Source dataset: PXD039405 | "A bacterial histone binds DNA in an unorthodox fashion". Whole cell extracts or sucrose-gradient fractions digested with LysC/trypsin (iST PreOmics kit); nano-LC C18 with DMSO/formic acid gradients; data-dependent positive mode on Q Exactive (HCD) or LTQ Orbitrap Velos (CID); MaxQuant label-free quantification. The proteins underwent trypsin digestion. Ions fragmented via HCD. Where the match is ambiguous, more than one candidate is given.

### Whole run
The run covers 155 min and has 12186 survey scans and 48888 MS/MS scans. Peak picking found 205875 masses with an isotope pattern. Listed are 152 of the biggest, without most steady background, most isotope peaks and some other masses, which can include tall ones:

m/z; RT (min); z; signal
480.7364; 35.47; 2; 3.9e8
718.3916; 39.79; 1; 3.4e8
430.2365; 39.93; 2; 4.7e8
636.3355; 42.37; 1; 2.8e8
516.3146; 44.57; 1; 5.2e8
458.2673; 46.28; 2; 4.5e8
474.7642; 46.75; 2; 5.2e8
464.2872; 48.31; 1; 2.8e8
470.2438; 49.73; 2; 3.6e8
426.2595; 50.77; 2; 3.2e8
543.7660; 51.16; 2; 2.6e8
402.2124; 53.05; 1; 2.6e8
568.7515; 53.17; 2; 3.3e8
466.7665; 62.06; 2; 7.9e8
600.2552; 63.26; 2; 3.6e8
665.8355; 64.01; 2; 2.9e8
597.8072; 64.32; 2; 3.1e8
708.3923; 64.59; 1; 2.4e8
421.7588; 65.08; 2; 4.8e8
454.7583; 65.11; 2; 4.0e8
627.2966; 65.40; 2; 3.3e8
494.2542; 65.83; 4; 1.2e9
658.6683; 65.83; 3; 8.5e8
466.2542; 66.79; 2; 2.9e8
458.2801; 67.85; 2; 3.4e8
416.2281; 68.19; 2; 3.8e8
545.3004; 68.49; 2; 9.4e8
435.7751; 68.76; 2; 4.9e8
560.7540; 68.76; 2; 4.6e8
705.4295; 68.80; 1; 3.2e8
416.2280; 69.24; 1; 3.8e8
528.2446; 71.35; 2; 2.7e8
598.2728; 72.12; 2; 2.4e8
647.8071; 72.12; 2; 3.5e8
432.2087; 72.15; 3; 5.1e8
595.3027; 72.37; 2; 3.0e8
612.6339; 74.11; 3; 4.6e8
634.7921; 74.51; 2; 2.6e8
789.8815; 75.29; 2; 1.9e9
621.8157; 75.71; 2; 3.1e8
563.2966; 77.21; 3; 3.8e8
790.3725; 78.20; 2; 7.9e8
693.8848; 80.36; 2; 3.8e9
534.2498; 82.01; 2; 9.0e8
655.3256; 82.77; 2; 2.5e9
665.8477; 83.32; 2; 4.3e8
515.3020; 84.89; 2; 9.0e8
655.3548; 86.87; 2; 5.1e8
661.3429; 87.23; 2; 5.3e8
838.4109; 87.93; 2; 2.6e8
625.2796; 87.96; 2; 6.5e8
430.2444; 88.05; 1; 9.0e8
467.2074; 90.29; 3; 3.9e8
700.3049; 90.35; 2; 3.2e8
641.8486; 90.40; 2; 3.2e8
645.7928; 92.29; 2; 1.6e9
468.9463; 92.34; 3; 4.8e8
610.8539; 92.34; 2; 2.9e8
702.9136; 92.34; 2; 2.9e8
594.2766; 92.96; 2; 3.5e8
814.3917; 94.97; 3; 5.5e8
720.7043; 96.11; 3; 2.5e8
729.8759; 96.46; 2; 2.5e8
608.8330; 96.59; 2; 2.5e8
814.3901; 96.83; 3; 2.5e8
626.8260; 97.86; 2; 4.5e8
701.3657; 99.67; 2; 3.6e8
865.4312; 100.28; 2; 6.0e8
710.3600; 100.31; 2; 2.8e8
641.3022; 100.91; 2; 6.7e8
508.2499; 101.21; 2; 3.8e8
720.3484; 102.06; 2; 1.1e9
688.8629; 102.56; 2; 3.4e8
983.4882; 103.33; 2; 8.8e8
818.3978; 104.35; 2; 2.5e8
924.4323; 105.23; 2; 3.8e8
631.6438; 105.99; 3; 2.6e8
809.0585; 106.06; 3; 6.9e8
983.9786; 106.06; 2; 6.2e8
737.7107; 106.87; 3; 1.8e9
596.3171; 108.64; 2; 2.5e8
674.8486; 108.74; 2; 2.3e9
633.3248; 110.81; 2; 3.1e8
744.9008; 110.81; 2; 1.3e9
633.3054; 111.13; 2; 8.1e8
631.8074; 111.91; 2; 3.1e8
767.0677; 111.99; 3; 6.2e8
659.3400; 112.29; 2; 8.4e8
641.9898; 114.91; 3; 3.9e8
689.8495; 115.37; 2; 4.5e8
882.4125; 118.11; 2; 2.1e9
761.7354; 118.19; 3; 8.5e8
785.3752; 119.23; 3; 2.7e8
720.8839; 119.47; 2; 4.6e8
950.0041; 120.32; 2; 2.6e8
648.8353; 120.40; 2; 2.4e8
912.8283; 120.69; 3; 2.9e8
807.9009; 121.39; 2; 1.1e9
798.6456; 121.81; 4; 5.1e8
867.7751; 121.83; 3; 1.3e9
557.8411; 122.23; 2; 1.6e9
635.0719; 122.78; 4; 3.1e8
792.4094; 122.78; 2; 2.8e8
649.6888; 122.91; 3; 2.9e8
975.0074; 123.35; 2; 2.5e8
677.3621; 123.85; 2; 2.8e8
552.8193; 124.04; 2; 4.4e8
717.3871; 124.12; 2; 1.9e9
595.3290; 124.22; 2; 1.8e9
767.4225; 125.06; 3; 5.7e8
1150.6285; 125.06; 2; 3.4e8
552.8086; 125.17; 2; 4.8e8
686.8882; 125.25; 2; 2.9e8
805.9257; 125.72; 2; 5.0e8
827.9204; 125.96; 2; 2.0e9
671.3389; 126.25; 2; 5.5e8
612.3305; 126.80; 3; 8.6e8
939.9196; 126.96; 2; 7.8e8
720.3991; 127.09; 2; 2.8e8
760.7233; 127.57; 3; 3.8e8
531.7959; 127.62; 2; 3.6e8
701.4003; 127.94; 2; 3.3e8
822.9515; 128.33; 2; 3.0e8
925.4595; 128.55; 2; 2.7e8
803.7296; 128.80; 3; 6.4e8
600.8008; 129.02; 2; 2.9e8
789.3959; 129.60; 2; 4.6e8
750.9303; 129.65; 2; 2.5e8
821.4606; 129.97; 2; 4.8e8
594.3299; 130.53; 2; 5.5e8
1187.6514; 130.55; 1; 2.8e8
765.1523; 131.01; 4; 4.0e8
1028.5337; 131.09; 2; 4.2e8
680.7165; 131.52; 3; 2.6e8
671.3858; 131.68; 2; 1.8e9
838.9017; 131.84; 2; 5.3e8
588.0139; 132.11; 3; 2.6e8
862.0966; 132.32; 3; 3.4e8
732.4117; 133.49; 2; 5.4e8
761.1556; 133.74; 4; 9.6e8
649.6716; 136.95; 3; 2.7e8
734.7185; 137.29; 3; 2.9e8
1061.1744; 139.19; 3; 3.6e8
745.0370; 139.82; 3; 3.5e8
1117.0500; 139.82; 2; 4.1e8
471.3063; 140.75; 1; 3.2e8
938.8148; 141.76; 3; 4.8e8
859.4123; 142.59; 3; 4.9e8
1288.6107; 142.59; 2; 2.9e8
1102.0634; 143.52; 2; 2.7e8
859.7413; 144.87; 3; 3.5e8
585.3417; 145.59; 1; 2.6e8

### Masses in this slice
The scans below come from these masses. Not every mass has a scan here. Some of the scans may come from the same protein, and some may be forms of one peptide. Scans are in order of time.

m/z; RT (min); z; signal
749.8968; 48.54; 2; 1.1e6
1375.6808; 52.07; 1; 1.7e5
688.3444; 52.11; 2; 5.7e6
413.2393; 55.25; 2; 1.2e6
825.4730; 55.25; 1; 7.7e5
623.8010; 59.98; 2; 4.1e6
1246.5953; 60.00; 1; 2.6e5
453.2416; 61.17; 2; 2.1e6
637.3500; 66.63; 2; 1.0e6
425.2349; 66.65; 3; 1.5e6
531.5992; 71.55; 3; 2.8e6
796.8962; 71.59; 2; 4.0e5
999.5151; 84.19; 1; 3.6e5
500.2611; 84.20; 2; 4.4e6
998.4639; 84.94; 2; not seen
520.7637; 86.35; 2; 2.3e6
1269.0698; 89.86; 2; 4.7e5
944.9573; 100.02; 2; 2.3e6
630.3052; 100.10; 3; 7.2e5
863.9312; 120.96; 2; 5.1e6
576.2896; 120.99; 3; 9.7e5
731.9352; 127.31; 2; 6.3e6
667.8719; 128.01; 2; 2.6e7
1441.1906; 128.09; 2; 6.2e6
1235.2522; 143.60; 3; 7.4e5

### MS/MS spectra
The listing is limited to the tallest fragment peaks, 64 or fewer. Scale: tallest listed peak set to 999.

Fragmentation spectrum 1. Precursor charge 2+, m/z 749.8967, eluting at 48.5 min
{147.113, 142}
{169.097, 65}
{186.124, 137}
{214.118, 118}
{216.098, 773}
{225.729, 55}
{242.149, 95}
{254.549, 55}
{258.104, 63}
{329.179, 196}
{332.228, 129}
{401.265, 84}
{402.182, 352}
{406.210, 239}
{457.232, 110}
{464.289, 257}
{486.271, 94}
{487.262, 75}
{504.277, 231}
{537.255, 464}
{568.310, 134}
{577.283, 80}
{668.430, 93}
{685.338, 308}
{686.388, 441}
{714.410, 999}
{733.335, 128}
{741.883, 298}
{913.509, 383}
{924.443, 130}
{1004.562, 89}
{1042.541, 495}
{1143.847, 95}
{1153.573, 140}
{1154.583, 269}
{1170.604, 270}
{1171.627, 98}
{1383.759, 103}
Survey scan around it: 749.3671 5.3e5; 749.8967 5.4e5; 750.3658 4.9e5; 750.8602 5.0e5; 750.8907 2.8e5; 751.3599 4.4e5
Possible peptides: no reliable match

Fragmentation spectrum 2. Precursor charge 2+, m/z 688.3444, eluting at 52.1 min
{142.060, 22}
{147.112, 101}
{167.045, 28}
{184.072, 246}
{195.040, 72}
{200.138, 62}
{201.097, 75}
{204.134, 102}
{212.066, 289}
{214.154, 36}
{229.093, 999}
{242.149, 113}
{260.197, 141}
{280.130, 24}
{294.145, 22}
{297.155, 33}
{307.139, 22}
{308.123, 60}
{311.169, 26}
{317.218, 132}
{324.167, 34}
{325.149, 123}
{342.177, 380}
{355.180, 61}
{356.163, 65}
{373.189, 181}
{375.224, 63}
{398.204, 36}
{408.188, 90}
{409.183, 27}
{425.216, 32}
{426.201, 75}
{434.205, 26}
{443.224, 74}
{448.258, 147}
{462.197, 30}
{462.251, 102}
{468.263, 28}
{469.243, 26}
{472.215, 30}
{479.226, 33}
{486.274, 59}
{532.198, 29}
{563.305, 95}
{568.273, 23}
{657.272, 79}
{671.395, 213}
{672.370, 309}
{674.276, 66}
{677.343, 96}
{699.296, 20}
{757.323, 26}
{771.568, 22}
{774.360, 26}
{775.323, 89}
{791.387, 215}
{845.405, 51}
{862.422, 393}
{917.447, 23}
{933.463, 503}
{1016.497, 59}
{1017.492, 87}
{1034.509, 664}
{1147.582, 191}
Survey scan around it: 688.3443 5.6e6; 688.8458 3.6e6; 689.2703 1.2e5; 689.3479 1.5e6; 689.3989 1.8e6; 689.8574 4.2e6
Possible peptides:
- NNLTAANNTSDLK, 99%
Annotated peaks: y1 at 147.11 | y2 at 260.20 | y3 at 375.22 | y4 at 462.25 | y5 at 563.31 | y6 at 677.34 | y7 at 791.39 | y8 at 862.42 | y9 at 933.46 | y10 at 1034.51 | y11 at 1147.58 | b2 at 229.09 | b3 at 342.18 | b4 at 443.22 | y7-NH3 at 774.36 | y8-NH3 at 845.41 | y10-H2O at 1016.50 | y10-NH3 at 1017.49 | b2-NH3 at 212.07 | b3-H2O at 324.17 | b3-NH3 at 325.15 | b4-H2O at 425.22 | b4-NH3 at 426.20 | b6-NH3 at 568.27 | a2 at 201.10

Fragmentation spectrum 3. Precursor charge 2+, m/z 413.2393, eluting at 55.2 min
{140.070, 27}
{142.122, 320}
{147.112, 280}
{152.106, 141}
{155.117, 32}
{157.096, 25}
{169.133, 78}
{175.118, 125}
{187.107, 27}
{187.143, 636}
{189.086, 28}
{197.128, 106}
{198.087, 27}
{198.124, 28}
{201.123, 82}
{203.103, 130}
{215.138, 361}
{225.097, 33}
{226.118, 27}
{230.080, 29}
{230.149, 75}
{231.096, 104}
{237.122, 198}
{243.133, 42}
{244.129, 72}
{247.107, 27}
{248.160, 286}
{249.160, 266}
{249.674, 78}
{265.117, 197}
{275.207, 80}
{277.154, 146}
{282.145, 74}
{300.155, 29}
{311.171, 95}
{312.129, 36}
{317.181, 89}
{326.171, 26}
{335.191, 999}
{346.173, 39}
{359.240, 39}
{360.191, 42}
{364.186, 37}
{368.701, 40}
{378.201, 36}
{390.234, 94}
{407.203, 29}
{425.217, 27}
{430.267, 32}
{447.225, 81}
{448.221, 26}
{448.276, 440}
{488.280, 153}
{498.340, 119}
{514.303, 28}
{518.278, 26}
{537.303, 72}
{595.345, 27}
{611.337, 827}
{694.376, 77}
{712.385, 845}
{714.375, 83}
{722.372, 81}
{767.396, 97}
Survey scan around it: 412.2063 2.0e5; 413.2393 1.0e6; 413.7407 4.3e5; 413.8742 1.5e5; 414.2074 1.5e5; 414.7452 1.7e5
Possible peptides:
- LTYISTK, 99%
Annotated peaks: y1 at 147.11 | y2 at 248.16 | y3 at 335.19 | y4 at 448.28 | y5 at 611.34 | y6 at 712.39 | b2 at 215.14 | b3 at 378.20 | y2-H2O at 230.15 | y3-H2O at 317.18 | y4-H2O at 430.27 | y6-H2O at 694.38 | b2-H2O at 197.13 | b3-H2O at 360.19 | a2 at 187.14 | int ST at 189.09 | int IS at 201.12 | int TY-CO at 237.12 | int TY-H2O at 247.11 | int YI-CO at 249.16 | int TY at 265.12 | int YI at 277.15 | int YIS-H2O at 346.17 | int YIS at 364.19

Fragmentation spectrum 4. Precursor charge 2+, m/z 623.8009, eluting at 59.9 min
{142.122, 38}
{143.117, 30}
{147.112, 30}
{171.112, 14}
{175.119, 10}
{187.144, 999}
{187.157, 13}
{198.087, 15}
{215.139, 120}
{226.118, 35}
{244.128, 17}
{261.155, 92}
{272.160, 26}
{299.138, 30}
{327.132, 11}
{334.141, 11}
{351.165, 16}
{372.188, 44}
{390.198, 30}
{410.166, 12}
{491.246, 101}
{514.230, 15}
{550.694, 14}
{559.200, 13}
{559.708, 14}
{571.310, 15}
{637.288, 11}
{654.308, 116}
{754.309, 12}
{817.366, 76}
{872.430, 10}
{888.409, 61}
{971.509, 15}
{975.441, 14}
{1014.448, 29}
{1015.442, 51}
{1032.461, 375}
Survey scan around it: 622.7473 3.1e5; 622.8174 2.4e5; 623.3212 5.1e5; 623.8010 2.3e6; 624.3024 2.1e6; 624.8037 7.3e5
Possible peptides:
- TIGSAYYTENK, 99%
Annotated peaks: y1 at 147.11 | y2 at 261.16 | y3 at 390.20 | y4 at 491.25 | y5 at 654.31 | y6 at 817.37 | y7 at 888.41 | y8 at 975.44 | y9 at 1032.46 | b2 at 215.14 | b3 at 272.16 | y2-NH3 at 244.13 | y3-H2O at 372.19 | y5-NH3 at 637.29 | y9-H2O at 1014.45 | y9-NH3 at 1015.44 | a2 at 187.14 | int IG-CO at 143.12 | int IG at 171.11 | int YY-CO at 299.14 | int YY at 327.13

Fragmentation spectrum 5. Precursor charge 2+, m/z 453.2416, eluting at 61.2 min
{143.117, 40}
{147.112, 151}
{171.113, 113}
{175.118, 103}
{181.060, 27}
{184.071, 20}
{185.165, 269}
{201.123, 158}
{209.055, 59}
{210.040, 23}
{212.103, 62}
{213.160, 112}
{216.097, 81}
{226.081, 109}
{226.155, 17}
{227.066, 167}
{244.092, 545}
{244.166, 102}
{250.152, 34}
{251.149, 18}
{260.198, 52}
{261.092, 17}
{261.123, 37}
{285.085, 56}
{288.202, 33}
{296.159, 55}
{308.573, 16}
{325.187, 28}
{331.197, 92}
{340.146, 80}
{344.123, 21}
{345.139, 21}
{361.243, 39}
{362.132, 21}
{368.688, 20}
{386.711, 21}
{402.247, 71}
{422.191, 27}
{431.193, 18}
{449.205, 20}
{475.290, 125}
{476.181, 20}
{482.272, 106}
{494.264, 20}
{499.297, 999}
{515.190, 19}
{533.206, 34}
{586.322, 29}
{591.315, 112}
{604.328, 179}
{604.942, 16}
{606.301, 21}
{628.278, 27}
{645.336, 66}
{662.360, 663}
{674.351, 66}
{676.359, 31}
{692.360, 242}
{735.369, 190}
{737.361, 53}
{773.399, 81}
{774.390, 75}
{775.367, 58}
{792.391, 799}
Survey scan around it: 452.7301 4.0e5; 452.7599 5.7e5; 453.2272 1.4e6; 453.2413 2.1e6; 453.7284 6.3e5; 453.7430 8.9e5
Possible peptides:
- LGMENTLK, 99%
Annotated peaks: y1 at 147.11 | y2 at 260.20 | y3 at 361.24 | y4 at 475.29 | y5 at 604.33 | y6 at 735.37 | y7 at 792.39 | b2 at 171.11 | b4 at 431.19 | y5-H2O at 586.32 | y7-NH3 at 775.37 | b6-H2O at 628.28 | a2 at 143.12 | int ENT at 345.14 | int MENT at 476.18

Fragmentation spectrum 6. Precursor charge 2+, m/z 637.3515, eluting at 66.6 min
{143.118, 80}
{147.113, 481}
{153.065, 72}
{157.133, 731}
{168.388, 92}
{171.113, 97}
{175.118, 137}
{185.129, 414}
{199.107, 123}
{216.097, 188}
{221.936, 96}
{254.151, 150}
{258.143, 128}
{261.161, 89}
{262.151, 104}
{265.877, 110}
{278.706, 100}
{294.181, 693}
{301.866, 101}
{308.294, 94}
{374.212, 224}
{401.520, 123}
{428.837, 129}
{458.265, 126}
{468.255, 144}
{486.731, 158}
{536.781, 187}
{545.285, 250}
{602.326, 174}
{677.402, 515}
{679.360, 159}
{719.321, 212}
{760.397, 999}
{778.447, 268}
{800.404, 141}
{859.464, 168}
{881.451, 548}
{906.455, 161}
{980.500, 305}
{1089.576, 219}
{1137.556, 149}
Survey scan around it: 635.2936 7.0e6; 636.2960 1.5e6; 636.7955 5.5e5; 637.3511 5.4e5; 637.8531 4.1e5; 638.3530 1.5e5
Possible peptides:
- ALSSHTGINVFK, 98%
Annotated peaks: y1 at 147.11 | y2 at 294.18 | y6 at 677.40 | y7 at 778.45 | y8(2+) at 458.27 | y10 at 1089.58 | y10(2+) at 545.29 | b2 at 185.13 | b9 at 881.45 | b10 at 980.50 | y10-NH3(2+) at 536.78 | b3-H2O at 254.15 | a2 at 157.13 | int GI-CO at 143.12 | int GI at 171.11

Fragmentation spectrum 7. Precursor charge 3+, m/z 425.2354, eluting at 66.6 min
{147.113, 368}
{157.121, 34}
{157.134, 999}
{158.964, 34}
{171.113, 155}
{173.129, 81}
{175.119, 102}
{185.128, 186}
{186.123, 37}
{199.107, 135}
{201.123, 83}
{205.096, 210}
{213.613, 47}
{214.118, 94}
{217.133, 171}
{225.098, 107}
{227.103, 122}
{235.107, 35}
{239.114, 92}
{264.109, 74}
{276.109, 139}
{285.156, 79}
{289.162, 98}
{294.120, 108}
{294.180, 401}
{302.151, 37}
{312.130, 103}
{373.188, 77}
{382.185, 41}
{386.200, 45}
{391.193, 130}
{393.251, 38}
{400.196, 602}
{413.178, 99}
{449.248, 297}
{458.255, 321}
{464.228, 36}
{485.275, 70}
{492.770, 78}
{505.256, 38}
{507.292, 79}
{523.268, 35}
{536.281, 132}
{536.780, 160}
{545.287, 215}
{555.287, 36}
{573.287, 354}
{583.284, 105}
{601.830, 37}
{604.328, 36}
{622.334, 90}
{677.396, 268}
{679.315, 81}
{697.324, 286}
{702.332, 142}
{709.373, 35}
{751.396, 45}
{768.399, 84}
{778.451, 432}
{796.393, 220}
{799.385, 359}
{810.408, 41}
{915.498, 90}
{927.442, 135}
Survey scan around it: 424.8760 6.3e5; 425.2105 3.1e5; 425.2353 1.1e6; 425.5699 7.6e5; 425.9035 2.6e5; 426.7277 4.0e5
The same neutral mass as scan 6, at another charge and at about the same time. Shared peaks include that scan's b2, y1, y2, y6, y7, y8(2+) and y10(2+).
Possible peptides:
- ALSSHTGINVFK, 99%
Annotated peaks: y1 at 147.11 | y2 at 294.18 | y3 at 393.25 | y4 at 507.29 | y6 at 677.40 | y7 at 778.45 | y8 at 915.50 | y8(2+) at 458.26 | y10(2+) at 545.29 | y11(2+) at 601.83 | b2 at 185.13 | y8-H2O(2+) at 449.25 | y9-H2O(2+) at 492.77 | y10-H2O(2+) at 536.28 | b11-H2O(2+) at 555.29 | a2 at 157.13 | int GI at 171.11 | int LS-CO at 173.13 | int NV-CO at 186.12 | int LS at 201.12 | int NV at 214.12 | int SH at 225.10 | int HT at 239.11 | int GIN at 285.16 | int SSH-H2O at 294.12 | int SSH at 312.13 | int SSHT at 413.18 | y10-H2O(2+) M+1 at 536.78
Probably co-isolated: TPFGAPEFHNR [z=3] - y1 at 175.12 | b2 at 199.11 | y2 at 289.16 | y4 at 573.29 | y5 at 702.33 | y6 at 799.39 | y8 at 927.44

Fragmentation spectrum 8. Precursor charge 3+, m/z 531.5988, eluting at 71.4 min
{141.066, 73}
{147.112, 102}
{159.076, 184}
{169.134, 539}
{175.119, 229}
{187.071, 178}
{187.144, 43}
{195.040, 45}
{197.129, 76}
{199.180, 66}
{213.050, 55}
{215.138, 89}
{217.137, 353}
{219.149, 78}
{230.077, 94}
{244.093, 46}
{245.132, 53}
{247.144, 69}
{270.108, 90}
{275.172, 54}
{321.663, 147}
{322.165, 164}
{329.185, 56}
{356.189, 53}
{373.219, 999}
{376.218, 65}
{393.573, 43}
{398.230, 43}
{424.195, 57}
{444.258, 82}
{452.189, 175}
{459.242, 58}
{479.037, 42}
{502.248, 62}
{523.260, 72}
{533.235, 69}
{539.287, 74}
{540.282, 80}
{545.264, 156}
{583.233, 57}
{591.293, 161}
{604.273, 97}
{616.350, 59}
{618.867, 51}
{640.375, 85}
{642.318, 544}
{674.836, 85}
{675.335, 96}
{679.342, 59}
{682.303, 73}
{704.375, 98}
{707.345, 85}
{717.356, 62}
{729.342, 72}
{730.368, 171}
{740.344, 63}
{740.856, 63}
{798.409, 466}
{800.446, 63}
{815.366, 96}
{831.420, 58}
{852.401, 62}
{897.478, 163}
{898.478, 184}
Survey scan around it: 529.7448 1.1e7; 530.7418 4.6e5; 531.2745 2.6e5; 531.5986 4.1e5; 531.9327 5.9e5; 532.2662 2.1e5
Possible peptides:
- LMDQAHVGVPGDPTR, 99%
Annotated peaks: y1 at 175.12 | y3 at 373.22 | y5 at 545.26 | y6 at 642.32 | y6(2+) at 321.66 | y8 at 798.41 | y9 at 897.48 | y13(2+) at 674.84 | b2 at 245.13 | b8 at 852.40 | y3-NH3 at 356.19 | a2 at 217.14 | int VP-CO at 169.13 | int VP at 197.13 | int PGD at 270.11 | int DQAH at 452.19 | y13(2+) M+1 at 675.34 | y9 M+1 at 898.48
Probably co-isolated: GEGLLM[Oxidation]APTR [z=2] - b2 at 187.07 | b3 at 244.09 | y4 at 444.26 | y5 at 591.29 | y6 at 704.38

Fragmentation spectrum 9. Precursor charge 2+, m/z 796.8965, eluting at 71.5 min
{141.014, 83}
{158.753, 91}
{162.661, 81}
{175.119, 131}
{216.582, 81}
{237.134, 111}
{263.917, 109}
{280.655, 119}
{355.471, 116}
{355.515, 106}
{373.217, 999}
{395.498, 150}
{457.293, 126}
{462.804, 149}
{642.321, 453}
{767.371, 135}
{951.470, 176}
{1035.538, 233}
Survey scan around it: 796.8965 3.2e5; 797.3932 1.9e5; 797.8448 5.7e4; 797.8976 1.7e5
The same neutral mass as scan 8, in a different charge state and at about the same time. Shared peaks include that scan's y1, y3 and y6.
Possible peptides:
- LMDQAHVGVPGDPTR, 60%
Annotated peaks: y1 at 175.12 | y3 at 373.22 | y6 at 642.32 | b9 at 951.47 | int HV at 237.13

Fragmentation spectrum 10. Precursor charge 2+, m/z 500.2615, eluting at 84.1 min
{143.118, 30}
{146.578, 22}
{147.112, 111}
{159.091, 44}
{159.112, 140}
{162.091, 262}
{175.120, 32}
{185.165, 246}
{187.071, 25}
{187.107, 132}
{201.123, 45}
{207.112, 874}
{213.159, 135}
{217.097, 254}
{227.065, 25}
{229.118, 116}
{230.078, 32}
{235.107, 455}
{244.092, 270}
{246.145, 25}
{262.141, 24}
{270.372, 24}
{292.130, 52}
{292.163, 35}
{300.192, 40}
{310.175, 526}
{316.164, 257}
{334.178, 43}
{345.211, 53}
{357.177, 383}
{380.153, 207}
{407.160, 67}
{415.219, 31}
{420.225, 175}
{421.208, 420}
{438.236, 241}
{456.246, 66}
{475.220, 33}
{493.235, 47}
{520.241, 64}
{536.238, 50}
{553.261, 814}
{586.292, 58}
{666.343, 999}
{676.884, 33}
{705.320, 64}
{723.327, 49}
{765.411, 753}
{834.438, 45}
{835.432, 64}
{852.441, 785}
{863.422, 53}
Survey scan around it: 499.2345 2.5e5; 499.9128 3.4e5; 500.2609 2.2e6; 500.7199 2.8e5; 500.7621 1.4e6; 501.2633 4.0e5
Possible peptides:
- FSVIDQYK, 99%
Annotated peaks: y1 at 147.11 | y2 at 310.18 | y3 at 438.24 | y4 at 553.26 | y5 at 666.34 | y6 at 765.41 | y7 at 852.44 | b2 at 235.11 | b3 at 334.18 | y2-H2O at 292.16 | y3-H2O at 420.23 | y3-NH3 at 421.21 | y4-NH3 at 536.24 | y7-H2O at 834.44 | b2-H2O at 217.10 | b3-H2O at 316.16 | a2 at 207.11 | int SV-CO at 159.11 | int VI-CO at 185.17 | int SV at 187.11 | int ID-CO at 201.12 | int VI at 213.16 | int ID at 229.12 | int DQ at 244.09 | int QY at 292.13 | int SVI at 300.19 | int IDQ at 357.18 | int SVID at 415.22 | int VIDQ at 456.25 | int IDQY at 520.24

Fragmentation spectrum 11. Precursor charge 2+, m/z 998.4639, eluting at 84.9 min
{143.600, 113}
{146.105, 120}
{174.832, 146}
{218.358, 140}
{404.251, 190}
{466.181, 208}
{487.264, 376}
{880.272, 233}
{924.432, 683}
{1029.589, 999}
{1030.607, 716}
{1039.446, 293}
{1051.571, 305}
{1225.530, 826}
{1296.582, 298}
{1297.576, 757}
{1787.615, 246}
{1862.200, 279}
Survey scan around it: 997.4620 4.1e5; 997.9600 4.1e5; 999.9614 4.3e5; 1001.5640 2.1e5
Possible peptides:
- GGNQDLLAWDHANDQPSR with an M+2 precursor, 90%
Annotated peaks: y4 at 487.26 | y8 at 924.43 | y9 at 1039.45 | y10 at 1225.53 | y11 at 1296.58 | y11 M+1 at 1297.58

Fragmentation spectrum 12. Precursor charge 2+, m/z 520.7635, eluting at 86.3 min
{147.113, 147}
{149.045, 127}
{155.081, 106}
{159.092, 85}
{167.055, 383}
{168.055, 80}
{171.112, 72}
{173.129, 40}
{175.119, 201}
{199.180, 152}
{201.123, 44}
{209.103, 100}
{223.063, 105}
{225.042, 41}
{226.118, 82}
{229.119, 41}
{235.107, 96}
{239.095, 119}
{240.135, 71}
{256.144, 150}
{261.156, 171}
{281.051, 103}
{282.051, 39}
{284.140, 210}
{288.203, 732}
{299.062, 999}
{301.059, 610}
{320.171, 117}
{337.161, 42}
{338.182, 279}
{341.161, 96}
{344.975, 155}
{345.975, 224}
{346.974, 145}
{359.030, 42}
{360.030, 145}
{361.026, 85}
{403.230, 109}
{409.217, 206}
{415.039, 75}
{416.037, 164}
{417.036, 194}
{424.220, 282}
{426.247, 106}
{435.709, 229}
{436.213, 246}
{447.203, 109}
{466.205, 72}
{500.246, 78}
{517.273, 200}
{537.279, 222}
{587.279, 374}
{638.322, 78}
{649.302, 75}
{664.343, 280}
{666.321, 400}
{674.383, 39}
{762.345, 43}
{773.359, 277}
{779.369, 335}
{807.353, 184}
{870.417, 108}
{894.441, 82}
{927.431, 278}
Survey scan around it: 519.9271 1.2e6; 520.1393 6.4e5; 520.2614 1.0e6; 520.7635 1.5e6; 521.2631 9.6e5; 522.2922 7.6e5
Possible peptides:
- IGPWYYNK, 99%
Annotated peaks: y1 at 147.11 | y2 at 261.16 | y3 at 424.22 | y4 at 587.28 | y5 at 773.36 | y6 at 870.42 | y6(2+) at 435.71 | y7 at 927.43 | b2 at 171.11 | Imm-W at 159.09 | y6(2+) M+1 at 436.21
Probably co-isolated: SLHAQEIDFNDIR [z=3] - y1 at 175.12 | b2 at 201.12 | y2 at 288.20 | b3 at 338.18 | y3 at 403.23 | b4 at 409.22 | y4 at 517.27 | b5 at 537.28 | y5 at 664.34 | b6 at 666.32 | y6 at 779.37

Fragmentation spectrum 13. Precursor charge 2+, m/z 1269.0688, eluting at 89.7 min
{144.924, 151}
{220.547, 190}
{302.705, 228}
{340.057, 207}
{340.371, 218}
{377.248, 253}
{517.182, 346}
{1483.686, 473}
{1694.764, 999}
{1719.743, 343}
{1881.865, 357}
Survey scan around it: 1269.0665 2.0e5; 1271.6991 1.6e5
Possible peptides:
- GADSGEPEVPNPGNC[Carbamidomethyl]VSGGTTGYSVK with an M+1 precursor, 60%
Annotated peaks: y15 at 1483.69 | y17 at 1694.76 | b6 at 517.18

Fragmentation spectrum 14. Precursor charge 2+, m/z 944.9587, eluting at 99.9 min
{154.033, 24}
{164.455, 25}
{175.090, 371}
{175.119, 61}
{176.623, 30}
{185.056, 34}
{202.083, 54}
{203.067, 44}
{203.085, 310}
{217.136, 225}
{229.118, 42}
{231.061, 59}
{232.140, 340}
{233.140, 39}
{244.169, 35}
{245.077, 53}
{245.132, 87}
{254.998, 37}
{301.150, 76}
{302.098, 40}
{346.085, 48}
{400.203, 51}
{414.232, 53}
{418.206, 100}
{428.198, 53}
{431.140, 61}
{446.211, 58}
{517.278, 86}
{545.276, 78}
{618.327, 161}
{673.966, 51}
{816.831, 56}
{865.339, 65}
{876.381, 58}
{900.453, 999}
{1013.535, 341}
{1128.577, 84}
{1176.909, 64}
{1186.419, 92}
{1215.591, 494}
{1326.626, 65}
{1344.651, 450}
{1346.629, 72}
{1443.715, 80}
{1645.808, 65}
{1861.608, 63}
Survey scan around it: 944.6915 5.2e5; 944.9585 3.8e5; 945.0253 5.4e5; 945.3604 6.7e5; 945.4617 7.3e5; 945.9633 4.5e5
Possible peptides:
- MLSNVESDLPNATVADGR, 99%
Annotated peaks: y1 at 175.12 | y2 at 232.14 | y4 at 418.21 | y5 at 517.28 | y6 at 618.33 | y9 at 900.45 | y10 at 1013.54 | y11 at 1128.58 | y12 at 1215.59 | y13 at 1344.65 | y14 at 1443.72 | b2 at 245.13 | b4 at 446.21 | b5 at 545.28 | b8 at 876.38 | y13-H2O at 1326.63 | b4-H2O at 428.20 | a2 at 217.14 | int SD-H2O at 185.06 | int SN at 202.08 | int SD at 203.07 | int VE at 229.12 | int SNV at 301.15

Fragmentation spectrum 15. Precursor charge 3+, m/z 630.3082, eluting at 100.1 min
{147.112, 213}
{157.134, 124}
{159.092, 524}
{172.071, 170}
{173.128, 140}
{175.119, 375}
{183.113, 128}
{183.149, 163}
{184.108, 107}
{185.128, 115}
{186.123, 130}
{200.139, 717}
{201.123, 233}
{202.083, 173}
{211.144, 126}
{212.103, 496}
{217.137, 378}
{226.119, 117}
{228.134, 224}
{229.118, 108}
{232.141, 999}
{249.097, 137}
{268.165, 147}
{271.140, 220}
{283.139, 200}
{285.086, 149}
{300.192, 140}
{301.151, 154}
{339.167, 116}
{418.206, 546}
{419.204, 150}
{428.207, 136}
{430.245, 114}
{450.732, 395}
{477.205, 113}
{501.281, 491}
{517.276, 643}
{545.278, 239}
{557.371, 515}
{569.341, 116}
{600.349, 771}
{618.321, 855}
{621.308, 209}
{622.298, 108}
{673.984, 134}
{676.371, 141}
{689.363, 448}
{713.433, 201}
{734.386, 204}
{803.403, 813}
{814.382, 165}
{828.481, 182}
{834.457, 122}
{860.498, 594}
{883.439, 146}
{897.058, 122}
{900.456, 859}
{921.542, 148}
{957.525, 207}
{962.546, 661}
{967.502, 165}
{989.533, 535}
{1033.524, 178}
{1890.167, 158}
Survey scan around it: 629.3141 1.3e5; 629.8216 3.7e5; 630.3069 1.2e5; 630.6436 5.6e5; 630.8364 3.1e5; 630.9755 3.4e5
Same neutral mass as scan 14, in a different charge state and at about the same time. Recurring here: scan 14's b5, y1, y2, y4, y5, y6 and y9.
Possible peptides:
- MLSNVESDLPNATVADGR, 99%
Annotated peaks: y1 at 175.12 | y2 at 232.14 | y4 at 418.21 | y5 at 517.28 | y6 at 618.32 | y7 at 689.36 | y8 at 803.40 | y9 at 900.46 | y9(2+) at 450.73 | b5 at 545.28 | y6-NH3(2+) at 301.15 | y9-NH3 at 883.44 | y16-NH3(2+) at 814.38 | a2 at 217.14 | int PNA at 283.14

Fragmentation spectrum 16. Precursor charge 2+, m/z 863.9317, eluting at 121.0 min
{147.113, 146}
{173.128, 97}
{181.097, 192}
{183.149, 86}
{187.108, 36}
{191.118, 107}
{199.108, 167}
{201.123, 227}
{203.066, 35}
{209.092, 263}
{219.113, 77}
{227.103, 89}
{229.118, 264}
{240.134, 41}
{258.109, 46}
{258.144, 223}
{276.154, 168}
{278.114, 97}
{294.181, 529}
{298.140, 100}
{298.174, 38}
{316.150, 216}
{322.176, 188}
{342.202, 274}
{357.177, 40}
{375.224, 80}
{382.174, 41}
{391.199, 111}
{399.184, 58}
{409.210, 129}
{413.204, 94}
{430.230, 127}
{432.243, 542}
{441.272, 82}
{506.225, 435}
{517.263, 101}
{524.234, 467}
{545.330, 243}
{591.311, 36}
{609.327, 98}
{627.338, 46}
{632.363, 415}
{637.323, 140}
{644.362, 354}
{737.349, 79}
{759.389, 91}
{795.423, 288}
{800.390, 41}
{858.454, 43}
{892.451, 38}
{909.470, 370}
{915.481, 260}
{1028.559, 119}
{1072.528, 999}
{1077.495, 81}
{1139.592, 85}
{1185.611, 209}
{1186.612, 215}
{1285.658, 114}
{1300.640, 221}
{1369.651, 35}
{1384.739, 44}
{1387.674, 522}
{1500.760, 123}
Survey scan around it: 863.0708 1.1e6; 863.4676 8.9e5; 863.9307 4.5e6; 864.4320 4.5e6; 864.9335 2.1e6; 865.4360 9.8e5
Possible peptides:
- EPISDIYNYSIGVEK, 99%
Annotated peaks: y1 at 147.11 | y2 at 276.15 | y3 at 375.22 | y4 at 432.24 | y5 at 545.33 | y6 at 632.36 | y7 at 795.42 | y8 at 909.47 | y9 at 1072.53 | y10 at 1185.61 | y11 at 1300.64 | y12 at 1387.67 | y13 at 1500.76 | b2 at 227.10 | y2-H2O at 258.14 | y8-NH3 at 892.45 | y12-H2O at 1369.65 | b2-H2O at 209.09 | b3-H2O at 322.18 | b4-H2O at 409.21 | b5-H2O at 524.23 | b6-H2O at 637.32 | b7-H2O at 800.39 | b9-H2O at 1077.50 | a2 at 199.11 | int IS-CO at 173.13 | int IS at 201.12 | int SD at 203.07 | int DI at 229.12 | int YN at 278.11 | int ISD-H2O at 298.14 | int PIS at 298.17 | int ISD at 316.15 | int IYN at 391.20 | int PISD at 413.20 | int DIYN at 506.23 | y10 M+1 at 1186.61

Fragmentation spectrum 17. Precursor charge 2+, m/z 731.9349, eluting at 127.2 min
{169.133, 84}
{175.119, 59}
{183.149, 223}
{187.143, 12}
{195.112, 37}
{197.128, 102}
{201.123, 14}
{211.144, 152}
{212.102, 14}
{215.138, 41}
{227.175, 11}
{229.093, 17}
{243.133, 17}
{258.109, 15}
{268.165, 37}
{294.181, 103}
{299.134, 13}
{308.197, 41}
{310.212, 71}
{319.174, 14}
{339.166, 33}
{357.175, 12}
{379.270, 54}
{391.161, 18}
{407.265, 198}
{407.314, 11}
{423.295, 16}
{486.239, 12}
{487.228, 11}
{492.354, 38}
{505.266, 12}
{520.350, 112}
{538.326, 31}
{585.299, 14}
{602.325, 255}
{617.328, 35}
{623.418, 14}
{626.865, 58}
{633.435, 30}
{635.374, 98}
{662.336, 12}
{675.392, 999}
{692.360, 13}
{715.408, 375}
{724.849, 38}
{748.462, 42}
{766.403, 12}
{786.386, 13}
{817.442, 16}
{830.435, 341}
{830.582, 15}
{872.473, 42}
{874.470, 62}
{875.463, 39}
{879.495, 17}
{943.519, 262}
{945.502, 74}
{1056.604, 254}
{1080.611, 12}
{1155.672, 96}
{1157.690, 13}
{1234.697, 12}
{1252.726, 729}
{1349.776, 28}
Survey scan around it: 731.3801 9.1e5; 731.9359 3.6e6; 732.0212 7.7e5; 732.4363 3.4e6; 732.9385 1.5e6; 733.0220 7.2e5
Possible peptides:
- IPPVLIDLPSVSGR, 99%
Annotated peaks: y1 at 175.12 | y3 at 319.17 | y6 at 602.33 | y7 at 715.41 | y8 at 830.44 | y9 at 943.52 | y10 at 1056.60 | y11 at 1155.67 | y12 at 1252.73 | y12(2+) at 626.87 | y13 at 1349.78 | y13(2+) at 675.39 | b2 at 211.14 | b3 at 308.20 | b4 at 407.27 | b5 at 520.35 | b6 at 633.44 | b7 at 748.46 | y6-NH3 at 585.30 | a2 at 183.15 | a4 at 379.27 | a5 at 492.35 | int PV-CO at 169.13 | int PP at 195.11 | int PV at 197.13 | int LI at 227.18 | int PPV at 294.18 | int PVL at 310.21 | int PVLI at 423.30 | int PVLID at 538.33 | int PPVLID at 635.37

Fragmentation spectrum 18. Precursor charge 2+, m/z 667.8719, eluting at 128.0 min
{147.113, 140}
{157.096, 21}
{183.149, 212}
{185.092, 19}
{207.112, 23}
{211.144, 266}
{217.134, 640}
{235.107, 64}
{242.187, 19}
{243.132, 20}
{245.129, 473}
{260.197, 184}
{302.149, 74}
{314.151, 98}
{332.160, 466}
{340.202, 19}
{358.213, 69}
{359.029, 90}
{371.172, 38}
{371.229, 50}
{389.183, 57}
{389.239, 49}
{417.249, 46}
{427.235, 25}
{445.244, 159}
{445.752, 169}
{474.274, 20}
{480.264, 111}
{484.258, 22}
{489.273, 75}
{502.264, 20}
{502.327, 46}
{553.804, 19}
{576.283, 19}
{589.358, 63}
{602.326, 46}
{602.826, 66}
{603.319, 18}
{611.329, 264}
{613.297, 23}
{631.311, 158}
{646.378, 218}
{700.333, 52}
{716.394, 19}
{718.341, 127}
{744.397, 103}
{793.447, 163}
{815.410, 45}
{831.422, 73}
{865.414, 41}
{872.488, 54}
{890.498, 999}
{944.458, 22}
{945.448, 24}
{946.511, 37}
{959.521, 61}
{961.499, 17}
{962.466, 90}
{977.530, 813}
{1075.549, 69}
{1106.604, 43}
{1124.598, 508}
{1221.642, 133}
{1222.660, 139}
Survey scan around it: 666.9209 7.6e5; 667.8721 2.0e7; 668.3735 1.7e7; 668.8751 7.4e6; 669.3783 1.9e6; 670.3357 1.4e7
Possible peptides:
- IPFSPFGSLEIK, 99%
Annotated peaks: y1 at 147.11 | y2 at 260.20 | y3 at 389.24 | y4 at 502.33 | y5 at 589.36 | y6 at 646.38 | y7 at 793.45 | y8 at 890.50 | y8(2+) at 445.75 | y9 at 977.53 | y9(2+) at 489.27 | y10 at 1124.60 | y11 at 1221.64 | y11(2+) at 611.33 | b2 at 211.14 | b3 at 358.21 | b4 at 445.24 | b9 at 946.51 | b10 at 1075.55 | y2-H2O at 242.19 | y3-H2O at 371.23 | y8-H2O at 872.49 | y9-H2O at 959.52 | y9-H2O(2+) at 480.26 | y10-H2O(2+) at 553.80 | y11-H2O(2+) at 602.33 | b3-H2O at 340.20 | b4-H2O at 427.24 | b8-H2O at 815.41 | a2 at 183.15 | a4 at 417.25 | int SP-CO at 157.10 | int SP at 185.09 | int FS-CO at 207.11 | int PF-CO at 217.13 | int FS at 235.11 | int LE at 243.13 | int PF at 245.13 | int PFG at 302.15 | int PFS-H2O at 314.15 | int PFS at 332.16 | int SPFG at 389.18 | int PFGSL at 502.26 | int PFSPF at 576.28 | int PFGSLE at 631.31 | y11-H2O(2+) M+1 at 602.83

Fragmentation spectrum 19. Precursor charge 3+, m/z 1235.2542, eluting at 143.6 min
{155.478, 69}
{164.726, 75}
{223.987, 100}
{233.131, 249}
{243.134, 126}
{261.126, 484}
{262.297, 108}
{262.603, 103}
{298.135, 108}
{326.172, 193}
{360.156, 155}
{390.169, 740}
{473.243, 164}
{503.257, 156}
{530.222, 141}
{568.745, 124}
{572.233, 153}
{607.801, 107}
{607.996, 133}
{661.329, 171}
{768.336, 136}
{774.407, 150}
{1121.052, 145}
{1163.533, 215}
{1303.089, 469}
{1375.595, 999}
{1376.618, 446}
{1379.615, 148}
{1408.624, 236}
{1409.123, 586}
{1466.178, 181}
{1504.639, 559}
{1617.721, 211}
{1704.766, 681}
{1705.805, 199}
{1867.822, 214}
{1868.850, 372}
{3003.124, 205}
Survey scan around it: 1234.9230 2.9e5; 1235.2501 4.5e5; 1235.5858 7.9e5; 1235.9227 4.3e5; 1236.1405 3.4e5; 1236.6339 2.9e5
Possible peptides:
- M[Oxidation]LELSAILPDPFDLTYYSIEPDFYHNYYTR with an M+1 precursor, 90%
Annotated peaks: y8 at 1163.53 | y10 at 1375.60 | y11 at 1504.64 | y12 at 1617.72 | y13 at 1704.77 | y14 at 1867.82 | y22(2+) at 1408.62 | b2 at 261.13 | b3 at 390.17 | b4 at 503.26 | b6 at 661.33 | b7 at 774.41 | b3-CH4SO at 326.17 | b28-NH3(2+) at 1705.81 | a2 at 233.13 | int LE at 243.13 | int DPF at 360.16 | int PDPFD at 572.23 | y22(2+) M+1 at 1409.12

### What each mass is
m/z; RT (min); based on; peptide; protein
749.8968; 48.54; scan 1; not assigned; -
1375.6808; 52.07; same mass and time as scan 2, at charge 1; NNLTAANNTSDLK; Putative Flp pilus-assembly TadG-like N-terminal domain-containing protein (Q6MRD9)
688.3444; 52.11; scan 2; NNLTAANNTSDLK; Putative Flp pilus-assembly TadG-like N-terminal domain-containing protein (Q6MRD9)
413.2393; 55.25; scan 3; LTYISTK; Putative Flp pilus-assembly TadG-like N-terminal domain-containing protein (Q6MRD9)
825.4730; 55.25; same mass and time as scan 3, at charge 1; LTYISTK; Putative Flp pilus-assembly TadG-like N-terminal domain-containing protein (Q6MRD9)
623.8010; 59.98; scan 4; TIGSAYYTENK; Putative Flp pilus-assembly TadG-like N-terminal domain-containing protein (Q6MRD9)
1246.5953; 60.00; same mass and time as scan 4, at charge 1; TIGSAYYTENK; Putative Flp pilus-assembly TadG-like N-terminal domain-containing protein (Q6MRD9)
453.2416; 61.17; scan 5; LGMENTLK; Putative Flp pilus-assembly TadG-like N-terminal domain-containing protein (Q6MRD9)
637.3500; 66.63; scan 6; ALSSHTGINVFK; Putative Flp pilus-assembly TadG-like N-terminal domain-containing protein (Q6MRD9)
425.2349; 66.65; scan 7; ALSSHTGINVFK; Putative Flp pilus-assembly TadG-like N-terminal domain-containing protein (Q6MRD9)
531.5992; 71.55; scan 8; LMDQAHVGVPGDPTR; Putative Flp pilus-assembly TadG-like N-terminal domain-containing protein (Q6MRD9)
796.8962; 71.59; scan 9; LMDQAHVGVPGDPTR (uncertain); Putative Flp pilus-assembly TadG-like N-terminal domain-containing protein (Q6MRD9), if the peptide is right
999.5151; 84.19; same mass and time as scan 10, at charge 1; FSVIDQYK; Putative Flp pilus-assembly TadG-like N-terminal domain-containing protein (Q6MRD9)
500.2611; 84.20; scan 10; FSVIDQYK; Putative Flp pilus-assembly TadG-like N-terminal domain-containing protein (Q6MRD9)
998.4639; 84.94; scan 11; GGNQDLLAWDHANDQPSR with an M+2 precursor; Putative Flp pilus-assembly TadG-like N-terminal domain-containing protein (Q6MRD9)
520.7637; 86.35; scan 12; IGPWYYNK; Putative Flp pilus-assembly TadG-like N-terminal domain-containing protein (Q6MRD9)
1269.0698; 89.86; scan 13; GADSGEPEVPNPGNC[Carbamidomethyl]VSGGTTGYSVK with an M+1 precursor (uncertain); Putative Flp pilus-assembly TadG-like N-terminal domain-containing protein (Q6MRD9), if the peptide is right
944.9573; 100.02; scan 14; MLSNVESDLPNATVADGR; Putative Flp pilus-assembly TadG-like N-terminal domain-containing protein (Q6MRD9)
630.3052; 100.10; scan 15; MLSNVESDLPNATVADGR; Putative Flp pilus-assembly TadG-like N-terminal domain-containing protein (Q6MRD9)
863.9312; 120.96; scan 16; EPISDIYNYSIGVEK; Putative Flp pilus-assembly TadG-like N-terminal domain-containing protein (Q6MRD9)
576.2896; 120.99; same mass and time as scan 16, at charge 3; EPISDIYNYSIGVEK; Putative Flp pilus-assembly TadG-like N-terminal domain-containing protein (Q6MRD9)
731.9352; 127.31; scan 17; IPPVLIDLPSVSGR; Putative Flp pilus-assembly TadG-like N-terminal domain-containing protein (Q6MRD9)
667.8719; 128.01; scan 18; IPFSPFGSLEIK; Putative Flp pilus-assembly TadG-like N-terminal domain-containing protein (Q6MRD9)
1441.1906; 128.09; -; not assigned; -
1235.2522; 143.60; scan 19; M[Oxidation]LELSAILPDPFDLTYYSIEPDFYHNYYTR with an M+1 precursor; Putative Flp pilus-assembly TadG-like N-terminal domain-containing protein (Q6MRD9)

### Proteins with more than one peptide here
- Scans 2, 3, 4, 5, 6, 7, 8, 10, 11, 12, 14, 15, 16, 17, 18 and 19: 14 peptides of Putative Flp pilus-assembly TadG-like N-terminal domain-containing protein (Bd0148, Q6MRD9). These scans cover residues 152-177, 248-268, 321-338, 354-368, 386-397, 409-416, 443-457, 529-546, 549-578, 586-596, 618-625 and 643-649 of its 739 residues. Scans 9 and 13 may belong here too.